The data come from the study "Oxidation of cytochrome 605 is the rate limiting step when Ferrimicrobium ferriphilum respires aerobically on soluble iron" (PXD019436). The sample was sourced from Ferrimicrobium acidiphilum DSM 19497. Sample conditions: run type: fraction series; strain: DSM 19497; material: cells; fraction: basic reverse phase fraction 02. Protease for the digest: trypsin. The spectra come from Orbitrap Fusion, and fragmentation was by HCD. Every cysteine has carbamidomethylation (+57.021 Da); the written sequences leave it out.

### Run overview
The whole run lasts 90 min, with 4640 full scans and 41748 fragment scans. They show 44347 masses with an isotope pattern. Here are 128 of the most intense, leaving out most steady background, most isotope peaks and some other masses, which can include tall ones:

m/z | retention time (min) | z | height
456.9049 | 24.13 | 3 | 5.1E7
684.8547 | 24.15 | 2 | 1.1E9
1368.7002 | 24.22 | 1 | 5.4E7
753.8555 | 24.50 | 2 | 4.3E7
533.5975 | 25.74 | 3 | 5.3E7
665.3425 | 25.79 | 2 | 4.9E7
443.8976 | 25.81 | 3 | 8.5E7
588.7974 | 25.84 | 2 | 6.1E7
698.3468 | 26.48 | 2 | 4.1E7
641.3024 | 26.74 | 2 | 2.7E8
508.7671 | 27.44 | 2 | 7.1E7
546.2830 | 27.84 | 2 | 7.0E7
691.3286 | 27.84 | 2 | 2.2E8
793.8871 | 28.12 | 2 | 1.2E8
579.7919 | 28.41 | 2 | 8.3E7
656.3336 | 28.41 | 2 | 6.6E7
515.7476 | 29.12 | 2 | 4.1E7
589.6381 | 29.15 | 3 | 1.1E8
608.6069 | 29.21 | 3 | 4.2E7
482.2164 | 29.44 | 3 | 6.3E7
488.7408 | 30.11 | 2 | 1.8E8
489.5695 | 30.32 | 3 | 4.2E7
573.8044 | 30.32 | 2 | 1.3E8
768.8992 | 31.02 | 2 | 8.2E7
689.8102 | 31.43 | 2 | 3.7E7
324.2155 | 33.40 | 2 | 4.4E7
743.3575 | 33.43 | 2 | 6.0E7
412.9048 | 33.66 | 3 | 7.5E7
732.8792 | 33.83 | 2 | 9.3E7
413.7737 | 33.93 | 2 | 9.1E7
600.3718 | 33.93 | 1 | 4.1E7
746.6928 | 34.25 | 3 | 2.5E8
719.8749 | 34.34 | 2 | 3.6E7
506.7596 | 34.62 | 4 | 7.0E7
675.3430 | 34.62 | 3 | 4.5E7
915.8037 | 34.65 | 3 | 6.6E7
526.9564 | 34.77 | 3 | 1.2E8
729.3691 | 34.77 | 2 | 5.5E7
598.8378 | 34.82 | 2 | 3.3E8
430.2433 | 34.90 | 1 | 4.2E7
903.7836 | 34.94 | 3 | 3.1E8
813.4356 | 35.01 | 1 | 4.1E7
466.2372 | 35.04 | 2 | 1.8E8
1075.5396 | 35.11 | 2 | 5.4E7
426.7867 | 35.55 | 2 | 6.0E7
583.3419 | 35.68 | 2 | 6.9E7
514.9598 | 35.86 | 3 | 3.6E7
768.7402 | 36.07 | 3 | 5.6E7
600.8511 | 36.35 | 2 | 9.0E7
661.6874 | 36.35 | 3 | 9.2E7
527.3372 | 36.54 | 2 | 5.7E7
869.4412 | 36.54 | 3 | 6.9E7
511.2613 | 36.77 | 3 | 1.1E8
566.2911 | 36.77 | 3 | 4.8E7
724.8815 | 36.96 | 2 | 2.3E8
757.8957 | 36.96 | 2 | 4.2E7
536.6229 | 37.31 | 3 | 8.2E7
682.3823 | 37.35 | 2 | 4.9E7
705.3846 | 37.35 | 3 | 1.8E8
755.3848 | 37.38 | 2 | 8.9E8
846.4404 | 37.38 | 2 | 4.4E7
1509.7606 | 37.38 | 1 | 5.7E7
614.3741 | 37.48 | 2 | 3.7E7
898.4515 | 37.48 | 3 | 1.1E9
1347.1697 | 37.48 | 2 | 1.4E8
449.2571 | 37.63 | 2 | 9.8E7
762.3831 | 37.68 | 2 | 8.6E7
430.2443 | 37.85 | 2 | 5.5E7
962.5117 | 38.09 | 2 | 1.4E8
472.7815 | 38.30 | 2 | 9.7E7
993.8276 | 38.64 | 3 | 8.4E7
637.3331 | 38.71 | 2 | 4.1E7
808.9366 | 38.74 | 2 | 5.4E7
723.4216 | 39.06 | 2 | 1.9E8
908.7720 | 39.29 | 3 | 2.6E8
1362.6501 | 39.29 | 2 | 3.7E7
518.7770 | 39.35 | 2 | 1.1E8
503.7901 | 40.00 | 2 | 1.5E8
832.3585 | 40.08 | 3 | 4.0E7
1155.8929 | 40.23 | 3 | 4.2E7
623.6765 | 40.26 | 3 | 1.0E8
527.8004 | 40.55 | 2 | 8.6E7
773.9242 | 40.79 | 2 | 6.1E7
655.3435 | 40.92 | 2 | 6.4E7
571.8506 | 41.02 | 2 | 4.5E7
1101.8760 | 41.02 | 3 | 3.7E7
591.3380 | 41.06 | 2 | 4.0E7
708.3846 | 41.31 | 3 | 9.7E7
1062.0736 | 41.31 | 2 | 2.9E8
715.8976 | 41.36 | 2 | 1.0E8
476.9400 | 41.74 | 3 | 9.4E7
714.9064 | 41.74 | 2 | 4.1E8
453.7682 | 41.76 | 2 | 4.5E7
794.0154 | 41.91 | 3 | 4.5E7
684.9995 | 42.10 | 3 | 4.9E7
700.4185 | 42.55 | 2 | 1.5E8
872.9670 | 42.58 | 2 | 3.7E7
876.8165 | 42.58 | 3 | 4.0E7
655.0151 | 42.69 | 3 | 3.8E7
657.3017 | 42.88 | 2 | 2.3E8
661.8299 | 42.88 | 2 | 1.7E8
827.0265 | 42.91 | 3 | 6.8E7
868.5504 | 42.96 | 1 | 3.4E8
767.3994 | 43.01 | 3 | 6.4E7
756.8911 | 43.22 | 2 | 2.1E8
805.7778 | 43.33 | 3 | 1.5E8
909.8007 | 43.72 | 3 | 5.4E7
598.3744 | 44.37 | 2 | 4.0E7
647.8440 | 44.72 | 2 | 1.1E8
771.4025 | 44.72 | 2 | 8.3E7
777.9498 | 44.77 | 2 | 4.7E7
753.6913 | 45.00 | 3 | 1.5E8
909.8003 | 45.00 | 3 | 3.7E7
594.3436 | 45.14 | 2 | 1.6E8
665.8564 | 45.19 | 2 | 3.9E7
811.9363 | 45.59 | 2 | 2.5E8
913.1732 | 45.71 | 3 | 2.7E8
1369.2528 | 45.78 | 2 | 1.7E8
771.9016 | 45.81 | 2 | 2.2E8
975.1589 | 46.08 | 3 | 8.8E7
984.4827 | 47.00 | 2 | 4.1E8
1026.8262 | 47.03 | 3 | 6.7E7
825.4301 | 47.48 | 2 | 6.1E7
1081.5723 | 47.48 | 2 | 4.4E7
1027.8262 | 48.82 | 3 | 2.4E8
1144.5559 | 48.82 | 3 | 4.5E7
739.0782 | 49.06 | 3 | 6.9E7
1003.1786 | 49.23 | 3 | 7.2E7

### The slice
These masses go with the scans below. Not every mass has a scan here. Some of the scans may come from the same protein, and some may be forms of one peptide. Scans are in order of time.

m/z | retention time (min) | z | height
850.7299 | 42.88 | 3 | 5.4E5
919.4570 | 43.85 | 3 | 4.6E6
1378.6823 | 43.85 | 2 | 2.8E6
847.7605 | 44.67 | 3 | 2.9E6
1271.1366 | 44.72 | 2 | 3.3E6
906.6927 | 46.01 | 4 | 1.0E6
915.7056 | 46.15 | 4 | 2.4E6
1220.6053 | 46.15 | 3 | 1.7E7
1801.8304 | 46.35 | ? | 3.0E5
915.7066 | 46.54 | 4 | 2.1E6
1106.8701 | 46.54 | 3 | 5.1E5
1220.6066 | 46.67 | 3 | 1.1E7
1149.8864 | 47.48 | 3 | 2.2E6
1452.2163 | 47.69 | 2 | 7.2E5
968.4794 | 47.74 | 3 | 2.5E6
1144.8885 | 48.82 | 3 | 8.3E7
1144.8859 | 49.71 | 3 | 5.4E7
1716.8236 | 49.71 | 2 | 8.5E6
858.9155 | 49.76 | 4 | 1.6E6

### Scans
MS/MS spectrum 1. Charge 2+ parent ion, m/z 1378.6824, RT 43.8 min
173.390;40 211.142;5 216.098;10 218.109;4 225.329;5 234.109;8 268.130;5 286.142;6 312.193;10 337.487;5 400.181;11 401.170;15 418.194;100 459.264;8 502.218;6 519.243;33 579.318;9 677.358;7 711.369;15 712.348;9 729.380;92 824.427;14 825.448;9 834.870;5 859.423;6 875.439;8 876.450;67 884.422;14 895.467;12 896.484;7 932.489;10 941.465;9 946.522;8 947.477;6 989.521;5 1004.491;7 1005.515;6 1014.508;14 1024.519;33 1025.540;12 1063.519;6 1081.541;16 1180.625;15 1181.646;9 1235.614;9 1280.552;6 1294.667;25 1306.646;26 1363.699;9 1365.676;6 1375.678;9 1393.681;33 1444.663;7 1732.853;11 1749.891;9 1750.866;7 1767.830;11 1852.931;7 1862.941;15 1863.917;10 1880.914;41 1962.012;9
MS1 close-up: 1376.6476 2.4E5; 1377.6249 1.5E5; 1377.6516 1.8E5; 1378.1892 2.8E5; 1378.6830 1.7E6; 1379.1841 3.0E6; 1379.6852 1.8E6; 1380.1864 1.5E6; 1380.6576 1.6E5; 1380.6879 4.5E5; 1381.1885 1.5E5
Peak assignments: y2 +TN (234.109) | y4 +PS (418.194) | y5 +T (519.243) | y7 +PL (729.380) | y8 +F (876.450) | y9 +I (989.521) | y12 +PNY (1363.699) | y17 (1732.853) | b7 (677.358) | b8 +F (824.427) | b9 +A (895.467) | b10 +E (1024.519) | b11 +G (1081.541) | b13 +PG (1235.614) | b14 +A (1306.646) | b15 +S (1393.681) | b18 +PNY (1767.830) | b18++ (884.422) | b19 +I (1880.914) | b20++ +F (1014.508) | y2-H2O (216.098) | y4-H2O (400.181) | y4-NH3 (401.170) | y5-NH3 (502.218) | y7-H2O (711.369) | y7-NH3 (712.348) | y8-NH3 (859.423) | b2-NH3 (211.142) | b11-H2O (1063.519) | b15-H2O (1375.678) | b19-H2O (1862.941) | b19-NH3 (1863.917) | a15 (1365.676) | a19 (1852.931) | int. TPS-H2O (268.130) | int. TPS (286.142) | int. PLT (312.193) | int. FPLT (459.264)
First choice: VKGGTAYFAEGPGASPNYIFPLTPSTN, probability 99%

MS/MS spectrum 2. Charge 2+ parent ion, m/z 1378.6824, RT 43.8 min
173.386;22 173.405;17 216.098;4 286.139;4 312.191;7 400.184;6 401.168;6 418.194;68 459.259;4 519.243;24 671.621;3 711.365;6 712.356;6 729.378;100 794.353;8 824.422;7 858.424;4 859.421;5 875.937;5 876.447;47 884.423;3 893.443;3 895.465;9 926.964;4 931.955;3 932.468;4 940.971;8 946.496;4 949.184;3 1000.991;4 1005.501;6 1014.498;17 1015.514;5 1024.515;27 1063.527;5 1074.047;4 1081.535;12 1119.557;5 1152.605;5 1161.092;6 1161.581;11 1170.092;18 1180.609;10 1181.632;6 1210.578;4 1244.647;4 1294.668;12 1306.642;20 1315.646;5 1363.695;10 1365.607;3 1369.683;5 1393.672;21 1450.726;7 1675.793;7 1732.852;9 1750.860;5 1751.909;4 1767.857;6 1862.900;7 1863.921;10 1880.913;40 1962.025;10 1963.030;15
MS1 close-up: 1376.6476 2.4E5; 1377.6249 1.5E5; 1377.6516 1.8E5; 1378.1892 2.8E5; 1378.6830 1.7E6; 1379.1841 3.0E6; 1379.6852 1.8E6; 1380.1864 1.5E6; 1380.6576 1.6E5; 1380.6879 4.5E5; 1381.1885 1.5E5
The same precursor as scan 1 and at about the same time. Shared peaks include that scan's b19, b20++, y4, y5, y7, y8, y12 and y17.
Peak assignments: y4 (418.194) | y5 +T (519.243) | y7 +PL (729.378) | y8 +F (876.447) | y10 +YI (1152.605) | y12 +PN (1363.695) | y13 +S (1450.726) | y17 (1732.852) | b8 (824.422) | b9 +A (895.465) | b10 +E (1024.515) | b11 +G (1081.535) | b14 +PGA (1306.642) | b15 +S (1393.672) | b18 +PNY (1767.857) | b18++ (884.423) | b19 +I (1880.913) | b19++ (940.971) | b20++ +F (1014.498) | b22++ +PL (1119.557) | b23++ +T (1170.092) | y2-H2O (216.098) | y4-H2O (400.184) | y4-NH3 (401.168) | y7-H2O (711.365) | y7-NH3 (712.356) | y8-H2O (858.424) | y8-NH3 (859.421) | b11-H2O (1063.527) | b19-H2O (1862.900) | b19-NH3 (1863.921) | b19-H2O++ (931.955) | b20-H2O++ (1005.501) | b23-H2O++ (1161.092) | b23-NH3++ (1161.581) | parent-H2O++ (1369.683) | int. TPS (286.139) | int. PLT (312.191) | int. FPLT (459.259)
First choice: VKGGTAYFAEGPGASPNYIFPLTPSTN, probability 90%

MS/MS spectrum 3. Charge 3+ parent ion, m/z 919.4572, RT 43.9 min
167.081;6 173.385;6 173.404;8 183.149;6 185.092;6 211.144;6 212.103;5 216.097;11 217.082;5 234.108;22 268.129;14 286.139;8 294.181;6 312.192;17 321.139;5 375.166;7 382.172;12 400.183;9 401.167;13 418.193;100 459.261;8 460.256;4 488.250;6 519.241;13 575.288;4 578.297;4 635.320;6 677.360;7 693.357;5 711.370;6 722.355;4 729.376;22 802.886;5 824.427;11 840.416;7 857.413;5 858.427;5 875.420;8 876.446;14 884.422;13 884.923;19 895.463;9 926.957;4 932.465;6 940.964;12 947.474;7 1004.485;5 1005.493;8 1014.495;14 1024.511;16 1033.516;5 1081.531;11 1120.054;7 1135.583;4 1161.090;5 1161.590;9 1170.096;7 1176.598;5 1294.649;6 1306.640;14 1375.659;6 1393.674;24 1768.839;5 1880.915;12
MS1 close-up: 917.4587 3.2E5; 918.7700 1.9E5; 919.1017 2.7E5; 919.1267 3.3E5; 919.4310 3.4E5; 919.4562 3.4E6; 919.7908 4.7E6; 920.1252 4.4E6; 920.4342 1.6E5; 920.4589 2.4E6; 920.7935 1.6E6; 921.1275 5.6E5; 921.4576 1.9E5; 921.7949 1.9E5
Same neutral mass as scan 1, at another charge and at about the same time. Shared peaks include that scan's b18++, b19, b20++, y2, y4, y5, y7 and y8.
Peak assignments: y2 +TN (234.108) | y3 +S (321.139) | y4 +P (418.193) | y5 +T (519.241) | y7 +PL (729.376) | y8 +F (876.446) | b7 (677.360) | b8 +F (824.427) | b9 +A (895.463) | b10 +E (1024.511) | b11 +G (1081.531) | b14 +PGA (1306.640) | b15 +S (1393.674) | b17++ +PN (802.886) | b18++ +Y (884.422) | b19 +I (1880.915) | b19++ (940.964) | b20++ +F (1014.495) | b23++ +PLT (1170.096) | y2-H2O (216.097) | y2-NH3 (217.082) | y4-H2O (400.183) | y4-NH3 (401.167) | y7-H2O (711.370) | y8-H2O (858.427) | b2-NH3 (211.144) | b15-H2O (1375.659) | b18-H2O++ (875.420) | b20-H2O++ (1005.493) | b23-H2O++ (1161.090) | int. SP-H2O (167.081) | int. SP (185.092) | int. PN (212.103) | int. TPS-H2O (268.129) | int. TPS (286.139) | int. PLT-H2O (294.181) | int. PLT (312.192) | int. PNY (375.166) | int. FPLT (459.261) | int. PNYI (488.250) | int. PNYIF (635.320) | b18++ isotope (884.923) | b23-H2O++ isotope (1161.590)
First choice: VKGGTAYFAEGPGASPNYIFPLTPSTN, probability 99%

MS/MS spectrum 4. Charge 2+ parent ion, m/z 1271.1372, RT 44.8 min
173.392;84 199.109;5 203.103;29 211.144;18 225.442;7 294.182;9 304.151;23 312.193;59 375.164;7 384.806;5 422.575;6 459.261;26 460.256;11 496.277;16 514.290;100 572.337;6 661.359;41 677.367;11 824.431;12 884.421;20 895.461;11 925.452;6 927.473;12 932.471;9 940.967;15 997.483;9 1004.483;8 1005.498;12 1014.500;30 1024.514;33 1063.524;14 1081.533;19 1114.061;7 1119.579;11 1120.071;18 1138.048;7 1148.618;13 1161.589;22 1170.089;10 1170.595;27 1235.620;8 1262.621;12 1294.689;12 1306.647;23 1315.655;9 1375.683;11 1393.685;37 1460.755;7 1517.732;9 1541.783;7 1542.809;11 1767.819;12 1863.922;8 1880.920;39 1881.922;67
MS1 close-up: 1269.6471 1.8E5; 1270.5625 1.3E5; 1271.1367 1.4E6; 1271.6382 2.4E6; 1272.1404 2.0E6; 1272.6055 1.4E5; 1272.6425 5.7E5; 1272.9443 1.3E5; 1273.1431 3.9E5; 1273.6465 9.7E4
Against scan 3, this peptide measures about 215.09 Da lighter. The peaks in common include scan 3's b11, b14, b15, b18++, b19, b19++, b20++ and b23++. Moved by the same mass: scan 3's y4 to 203.103 (y2 here), y5 to 304.151 (y3 here), y8 to 661.359 (y6 here).
Peak assignments: y2 +PS (203.103) | y3 +T (304.151) | y6 +FPL (661.359) | y10 (1148.618) | y14 (1460.755) | b7 (677.367) | b8 +F (824.431) | b9 +A (895.461) | b10 +E (1024.514) | b11 +G (1081.533) | b13 +PG (1235.620) | b14 +A (1306.647) | b15 +S (1393.685) | b18 +PNY (1767.819) | b18++ (884.421) | b19 +I (1880.920) | b19++ (940.967) | b20++ +F (1014.500) | b22++ +PL (1119.579) | b23++ +T (1170.089) | y5-H2O (496.277) | b2-NH3 (211.144) | b11-H2O (1063.524) | b15-H2O (1375.683) | b19-NH3 (1863.922) | b20-H2O++ (1005.498) | b23-NH3++ (1161.589) | parent-NH3++ (1262.621) | int. TP (199.109) | int. PLT-H2O (294.182) | int. PLT (312.193) | int. FPLT (459.261) | b23++ isotope (1170.595) | b19 isotope (1881.922)
First choice: VKGGTAYFAEGPGASPNYIFPLTPS, probability 99%

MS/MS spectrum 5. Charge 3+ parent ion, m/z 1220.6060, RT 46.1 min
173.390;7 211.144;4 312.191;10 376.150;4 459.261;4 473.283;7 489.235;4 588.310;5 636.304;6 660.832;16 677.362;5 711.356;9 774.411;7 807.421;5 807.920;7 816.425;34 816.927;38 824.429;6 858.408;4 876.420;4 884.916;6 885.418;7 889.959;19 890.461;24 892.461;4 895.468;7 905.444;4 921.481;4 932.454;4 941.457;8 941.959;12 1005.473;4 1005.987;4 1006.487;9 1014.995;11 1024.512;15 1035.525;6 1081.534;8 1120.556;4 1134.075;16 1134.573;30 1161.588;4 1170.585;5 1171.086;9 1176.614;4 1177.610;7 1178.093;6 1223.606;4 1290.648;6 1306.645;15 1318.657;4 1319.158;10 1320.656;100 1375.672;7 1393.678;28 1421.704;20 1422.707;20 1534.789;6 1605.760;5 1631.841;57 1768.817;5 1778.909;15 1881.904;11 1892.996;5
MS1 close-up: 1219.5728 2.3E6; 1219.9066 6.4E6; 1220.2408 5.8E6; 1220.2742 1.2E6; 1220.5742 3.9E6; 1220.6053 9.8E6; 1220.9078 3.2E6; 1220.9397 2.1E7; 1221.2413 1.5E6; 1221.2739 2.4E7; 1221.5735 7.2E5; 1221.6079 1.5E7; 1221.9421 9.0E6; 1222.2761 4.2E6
Relative to scan 1, this peptide measures about 903.45 Da heavier. Shared peaks include scan 1's b7, b8, b9, b10, b11, b14 and b15.
Peak assignments: y4 (473.283) | y5 +D (588.310) | y7 +SV (774.411) | y8 +F (921.481) | y9 +N (1035.525) | y11 +ST (1223.606) | y12 +P (1320.656) | y12++ (660.832) | y13 +T (1421.704) | y13++ (711.356) | y14 +L (1534.789) | y15 +P (1631.841) | y15++ (816.425) | y16 +F (1778.909) | y16++ (889.959) | y20++ (1134.075) | y25++ (1318.657) | b7 (677.362) | b8 +F (824.429) | b9 +A (895.468) | b10 +E (1024.512) | b11 +G (1081.534) | b14 +PGA (1306.645) | b15 +S (1393.678) | b17 +PN[Deamidated] (1605.760) | b18 +Y (1768.817) | b18++ (884.916) | b19 +I (1881.904) | b19++ (941.457) | b20++ +F (1014.995) | b23++ +PLT (1170.585) | y15-H2O++ (807.421) | b2-NH3 (211.144) | b15-H2O (1375.672) | b19-H2O++ (932.454) | b20-H2O++ (1005.987) | b23-H2O++ (1161.588) | int. PLT (312.191) | int. PN[Deamidated]Y (376.150) | int. FPLT (459.261) | int. PN[Deamidated]YI (489.235) | int. PN[Deamidated]YIF (636.304) | y15-H2O++ isotope (807.920) | y15++ isotope (816.927) | b18++ isotope (885.418) | y16++ isotope (890.461) | b19++ isotope (941.959) | y20++ isotope (1134.573) | b23++ isotope (1171.086) | y25++ isotope (1319.158) | y13 isotope (1422.707)
First choice: VKGGTAYFAEGPGASPN[Deamidated]YIFPLTPSTNFSVDNLAR, probability 95%

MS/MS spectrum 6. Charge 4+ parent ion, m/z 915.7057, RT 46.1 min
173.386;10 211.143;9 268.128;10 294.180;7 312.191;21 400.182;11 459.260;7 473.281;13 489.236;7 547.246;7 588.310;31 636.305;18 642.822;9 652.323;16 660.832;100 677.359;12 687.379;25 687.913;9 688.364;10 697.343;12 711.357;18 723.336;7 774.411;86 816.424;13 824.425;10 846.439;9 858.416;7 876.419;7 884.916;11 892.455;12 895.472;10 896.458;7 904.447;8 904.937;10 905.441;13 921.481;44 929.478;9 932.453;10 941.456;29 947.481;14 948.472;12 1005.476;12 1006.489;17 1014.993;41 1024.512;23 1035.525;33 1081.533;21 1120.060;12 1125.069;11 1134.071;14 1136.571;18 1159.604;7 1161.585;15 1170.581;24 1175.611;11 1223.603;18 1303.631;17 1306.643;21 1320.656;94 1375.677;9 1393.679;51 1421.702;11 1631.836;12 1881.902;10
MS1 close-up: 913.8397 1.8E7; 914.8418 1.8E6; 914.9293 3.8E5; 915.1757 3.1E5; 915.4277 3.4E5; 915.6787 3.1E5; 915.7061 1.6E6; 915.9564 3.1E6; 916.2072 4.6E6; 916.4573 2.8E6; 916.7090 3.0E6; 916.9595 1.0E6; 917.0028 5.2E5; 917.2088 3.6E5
The same neutral mass as scan 5, at another charge and at about the same time. Recurring here: scan 5's y11, y12, y12++, y13, y13++, y15, y15++ and y20++.
Peak assignments: y4 (473.281) | y5 +D (588.310) | y6 +V (687.379) | y7 +S (774.411) | y8 +F (921.481) | y9 +N (1035.525) | y10 +T (1136.571) | y11 +S (1223.603) | y12 +P (1320.656) | y12++ (660.832) | y13 +T (1421.702) | y13++ (711.357) | y15 +PL (1631.836) | y15++ (816.424) | y20++ (1134.071) | b7 (677.359) | b8 +F (824.425) | b9 +A (895.472) | b10 +E (1024.512) | b11 +G (1081.533) | b14 +PGA (1306.643) | b15 +S (1393.679) | b15++ (697.343) | b18++ +PN[Deamidated]Y (884.916) | b19 +I (1881.902) | b19++ (941.456) | b20++ +F (1014.993) | b22++ +PL (1120.060) | b23++ +T (1170.581) | y8-NH3 (904.447) | y12-NH3 (1303.631) | y12-NH3++ (652.323) | y20-H2O++ (1125.069) | b2-NH3 (211.143) | b15-H2O (1375.677) | b19-H2O++ (932.453) | b23-H2O++ (1161.585) | int. PLT-H2O (294.180) | int. PLT (312.191) | int. PSTN (400.182) | int. FPLT (459.260) | int. PN[Deamidated]YI (489.236) | int. PN[Deamidated]YIF (636.305)
First choice: VKGGTAYFAEGPGASPN[Deamidated]YIFPLTPSTNFSVDNLAR, probability 95%

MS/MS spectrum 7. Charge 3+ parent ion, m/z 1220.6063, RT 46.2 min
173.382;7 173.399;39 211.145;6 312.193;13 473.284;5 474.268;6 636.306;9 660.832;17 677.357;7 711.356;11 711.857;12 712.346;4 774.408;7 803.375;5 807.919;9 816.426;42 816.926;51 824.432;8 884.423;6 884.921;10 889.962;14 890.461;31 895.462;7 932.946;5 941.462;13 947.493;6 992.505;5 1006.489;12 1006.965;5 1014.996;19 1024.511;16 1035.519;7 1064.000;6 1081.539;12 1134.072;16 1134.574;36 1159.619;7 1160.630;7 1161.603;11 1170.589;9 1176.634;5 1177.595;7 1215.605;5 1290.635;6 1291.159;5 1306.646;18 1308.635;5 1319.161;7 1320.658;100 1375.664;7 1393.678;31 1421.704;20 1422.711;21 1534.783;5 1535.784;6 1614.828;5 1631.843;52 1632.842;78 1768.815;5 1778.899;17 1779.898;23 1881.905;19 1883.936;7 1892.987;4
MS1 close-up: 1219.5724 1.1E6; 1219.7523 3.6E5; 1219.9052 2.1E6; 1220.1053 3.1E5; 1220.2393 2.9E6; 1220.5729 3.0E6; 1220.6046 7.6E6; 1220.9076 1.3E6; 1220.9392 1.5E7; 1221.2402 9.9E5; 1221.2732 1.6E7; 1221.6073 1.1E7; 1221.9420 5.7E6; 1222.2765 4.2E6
The same precursor as scan 5 and at about the same time. Recurring here: that scan's y13, y13++, y14, y15, y15++, y16, y16++ and y20++.
Peak assignments: y4 (473.284) | y7 +SVD (774.408) | y9 +NF (1035.519) | y12 +PST (1320.658) | y12++ (660.832) | y13 +T (1421.704) | y13++ (711.356) | y14 +L (1534.783) | y15 +P (1631.843) | y15++ (816.426) | y16 +F (1778.899) | y16++ (889.962) | y20++ (1134.072) | y21++ +S (1177.595) | b7 (677.357) | b8 +F (824.432) | b9 +A (895.462) | b10 +E (1024.511) | b11 +G (1081.539) | b14 +PGA (1306.646) | b15 +S (1393.678) | b17++ +PN[Deamidated] (803.375) | b18 +Y (1768.815) | b18++ (884.921) | b19 +I (1881.905) | b19++ (941.462) | b20++ +F (1014.996) | b23++ +PLT (1170.589) | y15-NH3 (1614.828) | y15-NH3++ (807.919) | b2-NH3 (211.145) | b10-H2O (1006.489) | b15-H2O (1375.664) | b19-NH3++ (932.946) | int. PLT (312.193) | int. PN[Deamidated]YIF (636.306) | y13++ isotope (711.857) | y15++ isotope (816.926) | y20++ isotope (1134.574) | y13 isotope (1422.711) | y14 isotope (1535.784) | y15 isotope (1632.842) | y16 isotope (1779.898)
First choice: VKGGTAYFAEGPGASPN[Deamidated]YIFPLTPSTNFSVDNLAR, probability 95%

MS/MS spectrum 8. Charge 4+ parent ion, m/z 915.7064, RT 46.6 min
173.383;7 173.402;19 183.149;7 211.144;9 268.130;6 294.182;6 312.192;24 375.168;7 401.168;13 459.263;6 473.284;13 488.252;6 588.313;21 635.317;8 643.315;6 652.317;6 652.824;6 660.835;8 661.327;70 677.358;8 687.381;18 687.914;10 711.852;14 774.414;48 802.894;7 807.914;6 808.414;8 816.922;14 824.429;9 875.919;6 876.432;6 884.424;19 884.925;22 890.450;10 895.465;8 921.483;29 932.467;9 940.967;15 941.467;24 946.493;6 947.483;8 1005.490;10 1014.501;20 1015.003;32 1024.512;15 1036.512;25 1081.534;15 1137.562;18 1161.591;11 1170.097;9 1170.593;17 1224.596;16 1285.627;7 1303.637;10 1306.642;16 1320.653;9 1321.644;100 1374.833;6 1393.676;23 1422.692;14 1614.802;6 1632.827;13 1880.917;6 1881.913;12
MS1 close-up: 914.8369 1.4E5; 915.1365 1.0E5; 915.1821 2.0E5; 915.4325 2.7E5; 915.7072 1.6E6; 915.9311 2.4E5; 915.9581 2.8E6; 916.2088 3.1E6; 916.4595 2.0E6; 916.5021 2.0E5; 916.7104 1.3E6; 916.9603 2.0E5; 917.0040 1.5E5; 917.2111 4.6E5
Same neutral mass as scan 5, at another charge and at about the same time. A modification may sit on another residue here, which would move the fragments between the two sites. Recurring here: scan 5's b10, b11, b14, b15, y4, y5, y7 and y8.
Peak assignments: y4 (473.284) | y5 +D (588.313) | y6 +V (687.381) | y7 +S (774.414) | y8 +F (921.483) | y9 +N[Deamidated] (1036.512) | y10 +T (1137.562) | y11 +S (1224.596) | y12 +P (1321.644) | y12++ (661.327) | y13 +T (1422.692) | y13++ (711.852) | y15 +PL (1632.827) | y15++ (816.922) | y16++ +F (890.450) | b7 (677.358) | b8 +F (824.429) | b9 +A (895.465) | b10 +E (1024.512) | b11 +G (1081.534) | b14 +PGA (1306.642) | b15 +S (1393.676) | b17++ +PN (802.894) | b18++ +Y (884.424) | b19 +I (1880.917) | b19++ (940.967) | b20++ +F (1014.501) | b23++ +PLT (1170.097) | y12-H2O (1303.637) | y12-H2O++ (652.317) | y15-H2O (1614.802) | y15-H2O++ (807.914) | y15-NH3++ (808.414) | b2-NH3 (211.144) | b18-NH3++ (875.919) | b19-NH3++ (932.467) | b20-H2O++ (1005.490) | b23-NH3++ (1161.591) | int. PLT-H2O (294.182) | int. PLT (312.192) | int. PNY (375.168) | int. PSTN[Deamidated] (401.168) | int. FPLT (459.263) | int. PNYI (488.252) | int. PNYIF (635.317) | y12-H2O++ isotope (652.824) | b18++ isotope (884.925) | b19++ isotope (941.467) | b20++ isotope (1015.003) | b23++ isotope (1170.593) | b19 isotope (1881.913)
First choice: VKGGTAYFAEGPGASPNYIFPLTPSTN[Deamidated]FSVDNLAR, probability 99%

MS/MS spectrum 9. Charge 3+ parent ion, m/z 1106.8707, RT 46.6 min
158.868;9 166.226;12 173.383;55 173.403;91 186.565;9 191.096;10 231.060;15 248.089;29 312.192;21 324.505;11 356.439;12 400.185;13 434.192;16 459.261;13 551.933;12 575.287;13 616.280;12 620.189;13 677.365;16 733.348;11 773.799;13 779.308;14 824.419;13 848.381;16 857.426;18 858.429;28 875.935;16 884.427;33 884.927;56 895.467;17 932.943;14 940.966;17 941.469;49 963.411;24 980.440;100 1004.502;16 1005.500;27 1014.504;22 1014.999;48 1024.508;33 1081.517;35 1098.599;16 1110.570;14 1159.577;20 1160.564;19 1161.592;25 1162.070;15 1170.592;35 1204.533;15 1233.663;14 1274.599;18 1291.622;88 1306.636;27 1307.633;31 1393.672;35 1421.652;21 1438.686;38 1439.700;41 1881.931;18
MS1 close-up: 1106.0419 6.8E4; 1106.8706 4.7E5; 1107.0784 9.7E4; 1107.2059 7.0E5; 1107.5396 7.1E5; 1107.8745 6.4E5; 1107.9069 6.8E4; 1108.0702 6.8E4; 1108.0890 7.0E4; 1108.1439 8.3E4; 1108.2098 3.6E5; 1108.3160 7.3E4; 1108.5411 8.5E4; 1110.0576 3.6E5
Relative to scan 1, this peptide measures about 562.24 Da heavier. The peaks in common include scan 1's b8, b9, b10, b11, b14, b15, b18++ and b20++. Shifted by that mass: scan 1's y4 to 980.440 (y9 here), y7 to 1291.622 (y12 here), y8 to 1438.686 (y13 here).
Peak assignments: y2 +DN (248.089) | y4 +SV (434.192) | y9 (980.440) | y12 +PLT (1291.622) | y13 +F (1438.686) | b7 (677.365) | b8 +F (824.419) | b9 +A (895.467) | b10 +E (1024.508) | b11 +G (1081.517) | b14 +PGA (1306.636) | b15 +S (1393.672) | b18++ +PNY (884.427) | b19++ +I (940.966) | b20++ +F (1014.504) | y2-NH3 (231.060) | y7-NH3 (779.308) | y9-NH3 (963.411) | y12-NH3 (1274.599) | y13-NH3 (1421.652) | b12-H2O (1160.564) | b20-H2O++ (1005.500) | b22-H2O++ (1110.570) | b23-NH3++ (1161.592) | int. PLT (312.192) | int. PSTN (400.185) | int. FPLT (459.261) | b18++ isotope (884.927) | b20++ isotope (1014.999) | b14 isotope (1307.633) | y13 isotope (1439.700)
First choice: VKGGTAYFAEGPGASPNYIFPLTPSTNFSVDN, probability 90%

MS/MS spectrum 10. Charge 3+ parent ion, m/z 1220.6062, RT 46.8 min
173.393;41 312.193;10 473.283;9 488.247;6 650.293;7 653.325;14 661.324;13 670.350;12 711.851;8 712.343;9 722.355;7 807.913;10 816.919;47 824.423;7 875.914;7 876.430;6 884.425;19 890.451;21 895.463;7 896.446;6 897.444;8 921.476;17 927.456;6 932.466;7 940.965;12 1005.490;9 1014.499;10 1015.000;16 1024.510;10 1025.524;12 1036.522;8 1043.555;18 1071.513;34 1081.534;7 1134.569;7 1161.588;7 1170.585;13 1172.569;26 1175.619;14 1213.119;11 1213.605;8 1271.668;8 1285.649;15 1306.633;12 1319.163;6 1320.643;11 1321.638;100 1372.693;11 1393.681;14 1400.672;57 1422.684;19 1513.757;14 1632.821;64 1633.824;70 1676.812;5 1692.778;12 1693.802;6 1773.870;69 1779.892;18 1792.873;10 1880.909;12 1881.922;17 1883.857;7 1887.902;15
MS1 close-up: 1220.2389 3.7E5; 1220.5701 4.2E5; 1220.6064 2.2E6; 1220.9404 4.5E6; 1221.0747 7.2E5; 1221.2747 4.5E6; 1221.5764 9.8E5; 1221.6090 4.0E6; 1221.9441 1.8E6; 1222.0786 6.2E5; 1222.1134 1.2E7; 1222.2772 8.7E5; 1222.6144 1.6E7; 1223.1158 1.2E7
Same neutral mass as scan 8, at another charge and at about the same time. Shared peaks include scan 8's y9, y12, y12++, y13, y13++, y15, y15++ and y16++.
Peak assignments: y4 (473.283) | y8 (921.476) | y9 +N[Deamidated] (1036.522) | y12 +PST (1321.638) | y12++ (661.324) | y13 +T (1422.684) | y13++ (711.851) | y15 +PL (1632.821) | y15++ (816.919) | y16 +F (1779.892) | y16++ (890.451) | y22++ (1213.119) | b8 (824.423) | b9 +A (895.463) | b10 +E (1024.510) | b11 +G (1081.534) | b14 +PGA (1306.633) | b15 +S (1393.681) | b18++ +PNY (884.425) | b19 +I (1880.909) | b19++ (940.965) | b20++ +F (1014.499) | y6-NH3 (670.350) | y15-H2O++ (807.913) | b18-NH3++ (875.914) | b19-NH3++ (932.466) | b20-H2O++ (1005.490) | b23-NH3++ (1161.588) | int. PLT (312.193) | int. PNYI (488.247) | b20++ isotope (1015.000) | y15 isotope (1633.824) | b19 isotope (1881.922)
First choice: VKGGTAYFAEGPGASPNYIFPLTPSTN[Deamidated]FSVDNLAR, probability 90%

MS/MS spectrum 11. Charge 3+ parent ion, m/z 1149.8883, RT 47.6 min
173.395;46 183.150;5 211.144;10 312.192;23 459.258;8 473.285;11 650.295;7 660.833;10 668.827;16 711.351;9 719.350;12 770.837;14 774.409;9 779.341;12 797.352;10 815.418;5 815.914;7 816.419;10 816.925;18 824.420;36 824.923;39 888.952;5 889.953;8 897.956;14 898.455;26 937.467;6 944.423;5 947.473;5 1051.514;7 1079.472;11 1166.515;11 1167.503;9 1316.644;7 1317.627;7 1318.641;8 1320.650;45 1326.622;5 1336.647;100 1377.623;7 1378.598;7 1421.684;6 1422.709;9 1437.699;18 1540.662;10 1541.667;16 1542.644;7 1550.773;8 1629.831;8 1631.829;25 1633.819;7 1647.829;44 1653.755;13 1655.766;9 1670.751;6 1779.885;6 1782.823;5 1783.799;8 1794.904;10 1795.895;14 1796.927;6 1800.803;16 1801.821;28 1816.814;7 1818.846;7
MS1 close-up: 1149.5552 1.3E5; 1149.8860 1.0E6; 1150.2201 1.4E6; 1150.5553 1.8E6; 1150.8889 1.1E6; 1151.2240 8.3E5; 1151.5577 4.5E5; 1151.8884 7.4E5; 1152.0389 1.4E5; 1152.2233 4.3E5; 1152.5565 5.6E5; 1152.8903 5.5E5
Peak assignments: none made
First choice: no confident match

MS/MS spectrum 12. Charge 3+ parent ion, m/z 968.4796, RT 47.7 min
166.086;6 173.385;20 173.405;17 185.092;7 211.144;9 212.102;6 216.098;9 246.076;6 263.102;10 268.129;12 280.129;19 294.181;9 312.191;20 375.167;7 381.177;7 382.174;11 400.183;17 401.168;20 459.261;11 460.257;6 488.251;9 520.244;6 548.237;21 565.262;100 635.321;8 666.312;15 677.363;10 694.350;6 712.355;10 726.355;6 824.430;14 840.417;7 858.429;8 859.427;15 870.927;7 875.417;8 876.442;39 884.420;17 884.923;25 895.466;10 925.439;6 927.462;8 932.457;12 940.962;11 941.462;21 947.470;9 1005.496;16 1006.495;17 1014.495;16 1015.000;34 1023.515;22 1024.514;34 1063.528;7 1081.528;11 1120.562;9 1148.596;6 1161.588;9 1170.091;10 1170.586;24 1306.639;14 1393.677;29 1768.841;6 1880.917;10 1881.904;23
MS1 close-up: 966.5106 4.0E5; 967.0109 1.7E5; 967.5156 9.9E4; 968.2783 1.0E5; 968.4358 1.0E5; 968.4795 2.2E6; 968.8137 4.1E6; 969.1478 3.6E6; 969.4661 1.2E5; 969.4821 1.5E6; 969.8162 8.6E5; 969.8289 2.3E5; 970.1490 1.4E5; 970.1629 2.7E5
Against scan 1, the neutral mass is about 147.07 Da heavier. The peaks in common include that scan's b9, b10, b11, b14, b15, b18++, b19 and b20++. Shifted by that mass: scan 1's y2 to 381.177 (y3 here), y4 to 565.262 (y5 here), y5 to 666.312 (y6 here), y7 to 876.442 (y8 here), y8 to 1023.515 (y9 here).
Peak assignments: y1 +F (166.086) | y2 +N (280.129) | y3 +T (381.177) | y5 +PS (565.262) | y6 +T (666.312) | y8 +PL (876.442) | y9 +F (1023.515) | b7 (677.363) | b8 +F (824.430) | b9 +A (895.466) | b10 +E (1024.514) | b11 +G (1081.528) | b14 +PGA (1306.639) | b15 +S (1393.677) | b18++ +PNY (884.420) | b19 +I (1880.917) | b19++ (940.962) | b20++ +F (1014.495) | b23++ +PLT (1170.091) | y2-NH3 (263.102) | y5-NH3 (548.237) | y8-H2O (858.429) | y8-NH3 (859.427) | y9-H2O (1005.496) | b2-NH3 (211.144) | b10-H2O (1006.495) | b11-H2O (1063.528) | b18-H2O++ (875.417) | b19-NH3++ (932.457) | b23-NH3++ (1161.588) | int. SP (185.092) | int. PN (212.102) | int. TN (216.098) | int. PLT-H2O (294.181) | int. PLT (312.191) | int. PNY (375.167) | int. AYF (382.174) | int. PSTN (400.183) | int. FPLT (459.261) | int. PNYI (488.251) | int. PNYIF (635.321) | b18++ isotope (884.923) | b19++ isotope (941.462) | b20++ isotope (1015.000) | b23++ isotope (1170.586)
First choice: VKGGTAYFAEGPGASPNYIFPLTPSTNF, probability 99%

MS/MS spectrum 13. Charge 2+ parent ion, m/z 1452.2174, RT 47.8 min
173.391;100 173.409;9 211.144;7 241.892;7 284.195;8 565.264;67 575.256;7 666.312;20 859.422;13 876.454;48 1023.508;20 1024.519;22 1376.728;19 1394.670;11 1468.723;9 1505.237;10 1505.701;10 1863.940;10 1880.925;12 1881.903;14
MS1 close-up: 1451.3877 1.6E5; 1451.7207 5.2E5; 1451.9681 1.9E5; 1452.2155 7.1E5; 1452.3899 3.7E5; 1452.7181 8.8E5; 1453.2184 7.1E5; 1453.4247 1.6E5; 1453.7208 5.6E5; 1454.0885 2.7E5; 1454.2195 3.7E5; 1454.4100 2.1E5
Same neutral mass as scan 12, at another charge and at about the same time. The peaks in common include scan 12's b10, b19, y5, y6, y8 and y9.
Peak assignments: y5 (565.264) | y6 +T (666.312) | y8 +PL (876.454) | y9 +F (1023.508) | b10 (1024.519) | b19 (1880.925) | y8-NH3 (859.422) | b2-NH3 (211.144)
First choice: VKGGTAYFAEGPGASPNYIFPLTPSTNF, probability 60%

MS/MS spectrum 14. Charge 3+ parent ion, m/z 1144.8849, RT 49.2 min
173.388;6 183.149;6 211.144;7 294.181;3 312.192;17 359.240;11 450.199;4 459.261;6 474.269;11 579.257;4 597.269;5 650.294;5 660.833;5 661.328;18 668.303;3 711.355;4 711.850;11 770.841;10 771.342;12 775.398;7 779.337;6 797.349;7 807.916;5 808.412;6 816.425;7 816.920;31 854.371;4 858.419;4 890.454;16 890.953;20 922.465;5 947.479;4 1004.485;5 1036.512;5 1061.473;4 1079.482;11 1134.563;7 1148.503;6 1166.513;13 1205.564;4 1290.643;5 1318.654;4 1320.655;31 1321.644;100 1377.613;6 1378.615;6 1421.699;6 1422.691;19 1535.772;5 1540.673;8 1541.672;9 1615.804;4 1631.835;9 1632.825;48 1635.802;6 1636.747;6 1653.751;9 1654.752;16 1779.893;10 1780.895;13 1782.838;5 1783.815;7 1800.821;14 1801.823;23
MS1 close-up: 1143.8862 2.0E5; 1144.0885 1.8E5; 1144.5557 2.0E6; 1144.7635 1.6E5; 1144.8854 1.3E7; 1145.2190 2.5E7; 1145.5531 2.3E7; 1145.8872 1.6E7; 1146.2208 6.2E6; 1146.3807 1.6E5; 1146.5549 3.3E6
Against scan 6, the neutral mass is about 227.16 Da lighter. Shifted by that mass: scan 6's b7 to 450.199 (b5 here), b8 to 597.269 (b6 here), b9 to 668.303 (b7 here), b10 to 797.349 (b8 here), b11 to 854.371 (b9 here).
Peak assignments: y3 +LAR (359.240) | y4 +N[Deamidated] (474.269) | y7 +SVD (775.398) | y8 +F (922.465) | y9 +N (1036.512) | y12 +PST (1321.644) | y12++ (661.328) | y13 +T (1422.691) | y13++ (711.850) | y14 +L (1535.772) | y15 +P (1632.825) | y15++ (816.920) | y16 +F (1779.893) | y16++ (890.454) | y25++ (1318.654) | b5 (450.199) | b6 +F (597.269) | b7 +A (668.303) | b8 +E (797.349) | b9 +G (854.371) | b12 +PGA (1079.482) | b13 +S (1166.513) | b15 +PN (1377.613) | b16 +Y (1540.673) | b17 +I (1653.751) | b18 +F (1800.821) | y15-NH3 (1615.804) | y15-H2O++ (807.916) | y15-NH3++ (808.412) | b6-H2O (579.257) | b7-H2O (650.294) | b8-H2O (779.337) | b12-H2O (1061.473) | b13-H2O (1148.503) | b17-NH3 (1636.747) | b18-NH3 (1783.815) | int. PL-CO (183.149) | int. PL (211.144) | int. PLT-H2O (294.181) | int. PLT (312.192) | int. FPLT (459.261) | y16++ isotope (890.953) | b15 isotope (1378.615) | b16 isotope (1541.672) | b17 isotope (1654.752) | y16 isotope (1780.895) | b18 isotope (1801.823)
First choice: GGTAYFAEGPGASPNYIFPLTPSTNFSVDN[Deamidated]LAR, probability 99%

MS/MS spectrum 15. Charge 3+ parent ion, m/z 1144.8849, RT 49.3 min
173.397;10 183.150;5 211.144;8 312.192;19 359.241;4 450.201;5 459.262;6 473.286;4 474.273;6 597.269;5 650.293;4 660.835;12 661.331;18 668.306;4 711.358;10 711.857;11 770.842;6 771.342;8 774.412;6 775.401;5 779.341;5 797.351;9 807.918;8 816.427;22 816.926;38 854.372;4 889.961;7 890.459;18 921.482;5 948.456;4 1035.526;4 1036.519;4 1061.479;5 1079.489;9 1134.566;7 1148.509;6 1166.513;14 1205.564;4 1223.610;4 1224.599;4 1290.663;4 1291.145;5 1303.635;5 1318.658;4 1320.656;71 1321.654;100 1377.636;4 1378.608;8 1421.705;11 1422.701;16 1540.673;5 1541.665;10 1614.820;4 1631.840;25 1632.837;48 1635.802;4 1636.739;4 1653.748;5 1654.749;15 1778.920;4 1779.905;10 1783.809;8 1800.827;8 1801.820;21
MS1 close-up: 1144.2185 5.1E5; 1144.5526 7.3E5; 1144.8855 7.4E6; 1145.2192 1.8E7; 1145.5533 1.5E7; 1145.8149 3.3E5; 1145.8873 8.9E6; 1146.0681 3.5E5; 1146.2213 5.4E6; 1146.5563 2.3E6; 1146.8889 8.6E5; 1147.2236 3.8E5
Same precursor as scan 14 and at about the same time. A modification may sit on another residue here, which would move the fragments between the two sites. Recurring here: that scan's b6, b7, b8, b9, b12, b13, y3 and y25++.
Peak assignments: y3 +LAR (359.241) | y4 +N (473.286) | y7 +SVD (774.412) | y8 +F (921.482) | y9 +N (1035.526) | y11 +ST (1223.610) | y12 +P (1320.656) | y12++ (660.835) | y13 +T (1421.705) | y13++ (711.358) | y15 +PL (1631.840) | y15++ (816.427) | y16 +F (1778.920) | y16++ (889.961) | y25++ (1318.658) | b5 (450.201) | b6 +F (597.269) | b7 +A (668.306) | b8 +E (797.351) | b9 +G (854.372) | b12 +PGA (1079.489) | b13 +S (1166.513) | b15 +PN[Deamidated] (1378.608) | b16 +Y (1541.665) | b17 +I (1654.749) | b18 +F (1801.820) | y12-NH3 (1303.635) | y15-NH3 (1614.820) | y15-NH3++ (807.918) | b7-H2O (650.293) | b8-H2O (779.341) | b12-H2O (1061.479) | b13-H2O (1148.509) | b17-H2O (1636.739) | b18-H2O (1783.809) | int. PL-CO (183.150) | int. PL (211.144) | int. PLT (312.192) | int. FPLT (459.262) | y12++ isotope (661.331) | y13++ isotope (711.857) | y15++ isotope (816.926) | y12 isotope (1321.654) | y13 isotope (1422.701) | y15 isotope (1632.837)
First choice: GGTAYFAEGPGASPN[Deamidated]YIFPLTPSTNFSVDNLAR, probability 85%

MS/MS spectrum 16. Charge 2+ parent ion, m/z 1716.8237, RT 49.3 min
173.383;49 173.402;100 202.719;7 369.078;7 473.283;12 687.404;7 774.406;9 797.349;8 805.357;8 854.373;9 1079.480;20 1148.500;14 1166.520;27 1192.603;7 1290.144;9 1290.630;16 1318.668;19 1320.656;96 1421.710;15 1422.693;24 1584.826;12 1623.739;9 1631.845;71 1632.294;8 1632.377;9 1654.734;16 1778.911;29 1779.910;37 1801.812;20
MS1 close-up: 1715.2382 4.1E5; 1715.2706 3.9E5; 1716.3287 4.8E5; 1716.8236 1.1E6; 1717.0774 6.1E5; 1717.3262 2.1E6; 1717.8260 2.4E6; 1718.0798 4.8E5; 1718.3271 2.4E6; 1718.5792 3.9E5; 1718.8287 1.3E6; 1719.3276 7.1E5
The same neutral mass as scan 14, in a different charge state and at about the same time. A modification may sit on another residue here, which would move the fragments between the two sites. Shared peaks include that scan's b8, b9, b12, b13 and y25++.
Peak assignments: y4 (473.283) | y7 +SVD (774.406) | y12 (1320.656) | y13 +T (1421.710) | y15 +PL (1631.845) | y16 +F (1778.911) | y24++ (1290.144) | y25++ +G (1318.668) | b8 (797.349) | b9 +G (854.373) | b12 +PGA (1079.480) | b13 +S (1166.520) | b17 (1654.734) | b18 +F (1801.812) | b13-H2O (1148.500) | y16 isotope (1779.910)
First choice: GGTAYFAEGPGASPN[Deamidated]YIFPLTPSTNFSVDNLAR, probability 85%

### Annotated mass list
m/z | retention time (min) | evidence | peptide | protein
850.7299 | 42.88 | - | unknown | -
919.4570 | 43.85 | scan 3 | VKGGTAYFAEGPGASPNYIFPLTPSTN | oppA
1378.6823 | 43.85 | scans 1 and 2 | VKGGTAYFAEGPGASPNYIFPLTPSTN | oppA
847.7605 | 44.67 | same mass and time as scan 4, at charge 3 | VKGGTAYFAEGPGASPNYIFPLTPS | oppA
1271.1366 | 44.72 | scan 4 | VKGGTAYFAEGPGASPNYIFPLTPS | oppA
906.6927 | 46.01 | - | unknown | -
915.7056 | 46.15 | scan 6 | VKGGTAYFAEGPGASPN[Deamidated]YIFPLTPSTNFSVDNLAR | oppA
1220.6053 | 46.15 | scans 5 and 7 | VKGGTAYFAEGPGASPN[Deamidated]YIFPLTPSTNFSVDNLAR | oppA
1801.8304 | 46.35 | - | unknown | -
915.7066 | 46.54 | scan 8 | VKGGTAYFAEGPGASPNYIFPLTPSTN[Deamidated]FSVDNLAR | oppA
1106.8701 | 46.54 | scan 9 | VKGGTAYFAEGPGASPNYIFPLTPSTNFSVDN | oppA
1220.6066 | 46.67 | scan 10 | VKGGTAYFAEGPGASPNYIFPLTPSTN[Deamidated]FSVDNLAR | oppA
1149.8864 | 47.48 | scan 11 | unknown | -
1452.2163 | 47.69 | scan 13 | VKGGTAYFAEGPGASPNYIFPLTPSTNF (uncertain) | oppA, if the peptide is right
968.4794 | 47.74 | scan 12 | VKGGTAYFAEGPGASPNYIFPLTPSTNF | oppA
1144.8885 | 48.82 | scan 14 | GGTAYFAEGPGASPNYIFPLTPSTNFSVDN[Deamidated]LAR | oppA
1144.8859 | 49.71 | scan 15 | GGTAYFAEGPGASPN[Deamidated]YIFPLTPSTNFSVDNLAR | oppA
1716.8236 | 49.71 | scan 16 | GGTAYFAEGPGASPN[Deamidated]YIFPLTPSTNFSVDNLAR | oppA
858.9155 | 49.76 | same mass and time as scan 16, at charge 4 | GGTAYFAEGPGASPN[Deamidated]YIFPLTPSTNFSVDNLAR | oppA

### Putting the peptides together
- Scans 1, 2, 3, 4, 5, 6, 7, 8, 9, 10, 12, 14, 15 and 16: 6 peptides of Periplasmic oligopeptide-binding protein (oppA, A0A0D8FXN5). These scans cover residues 54-88 of its 626 residues. Scan 13 may belong here too.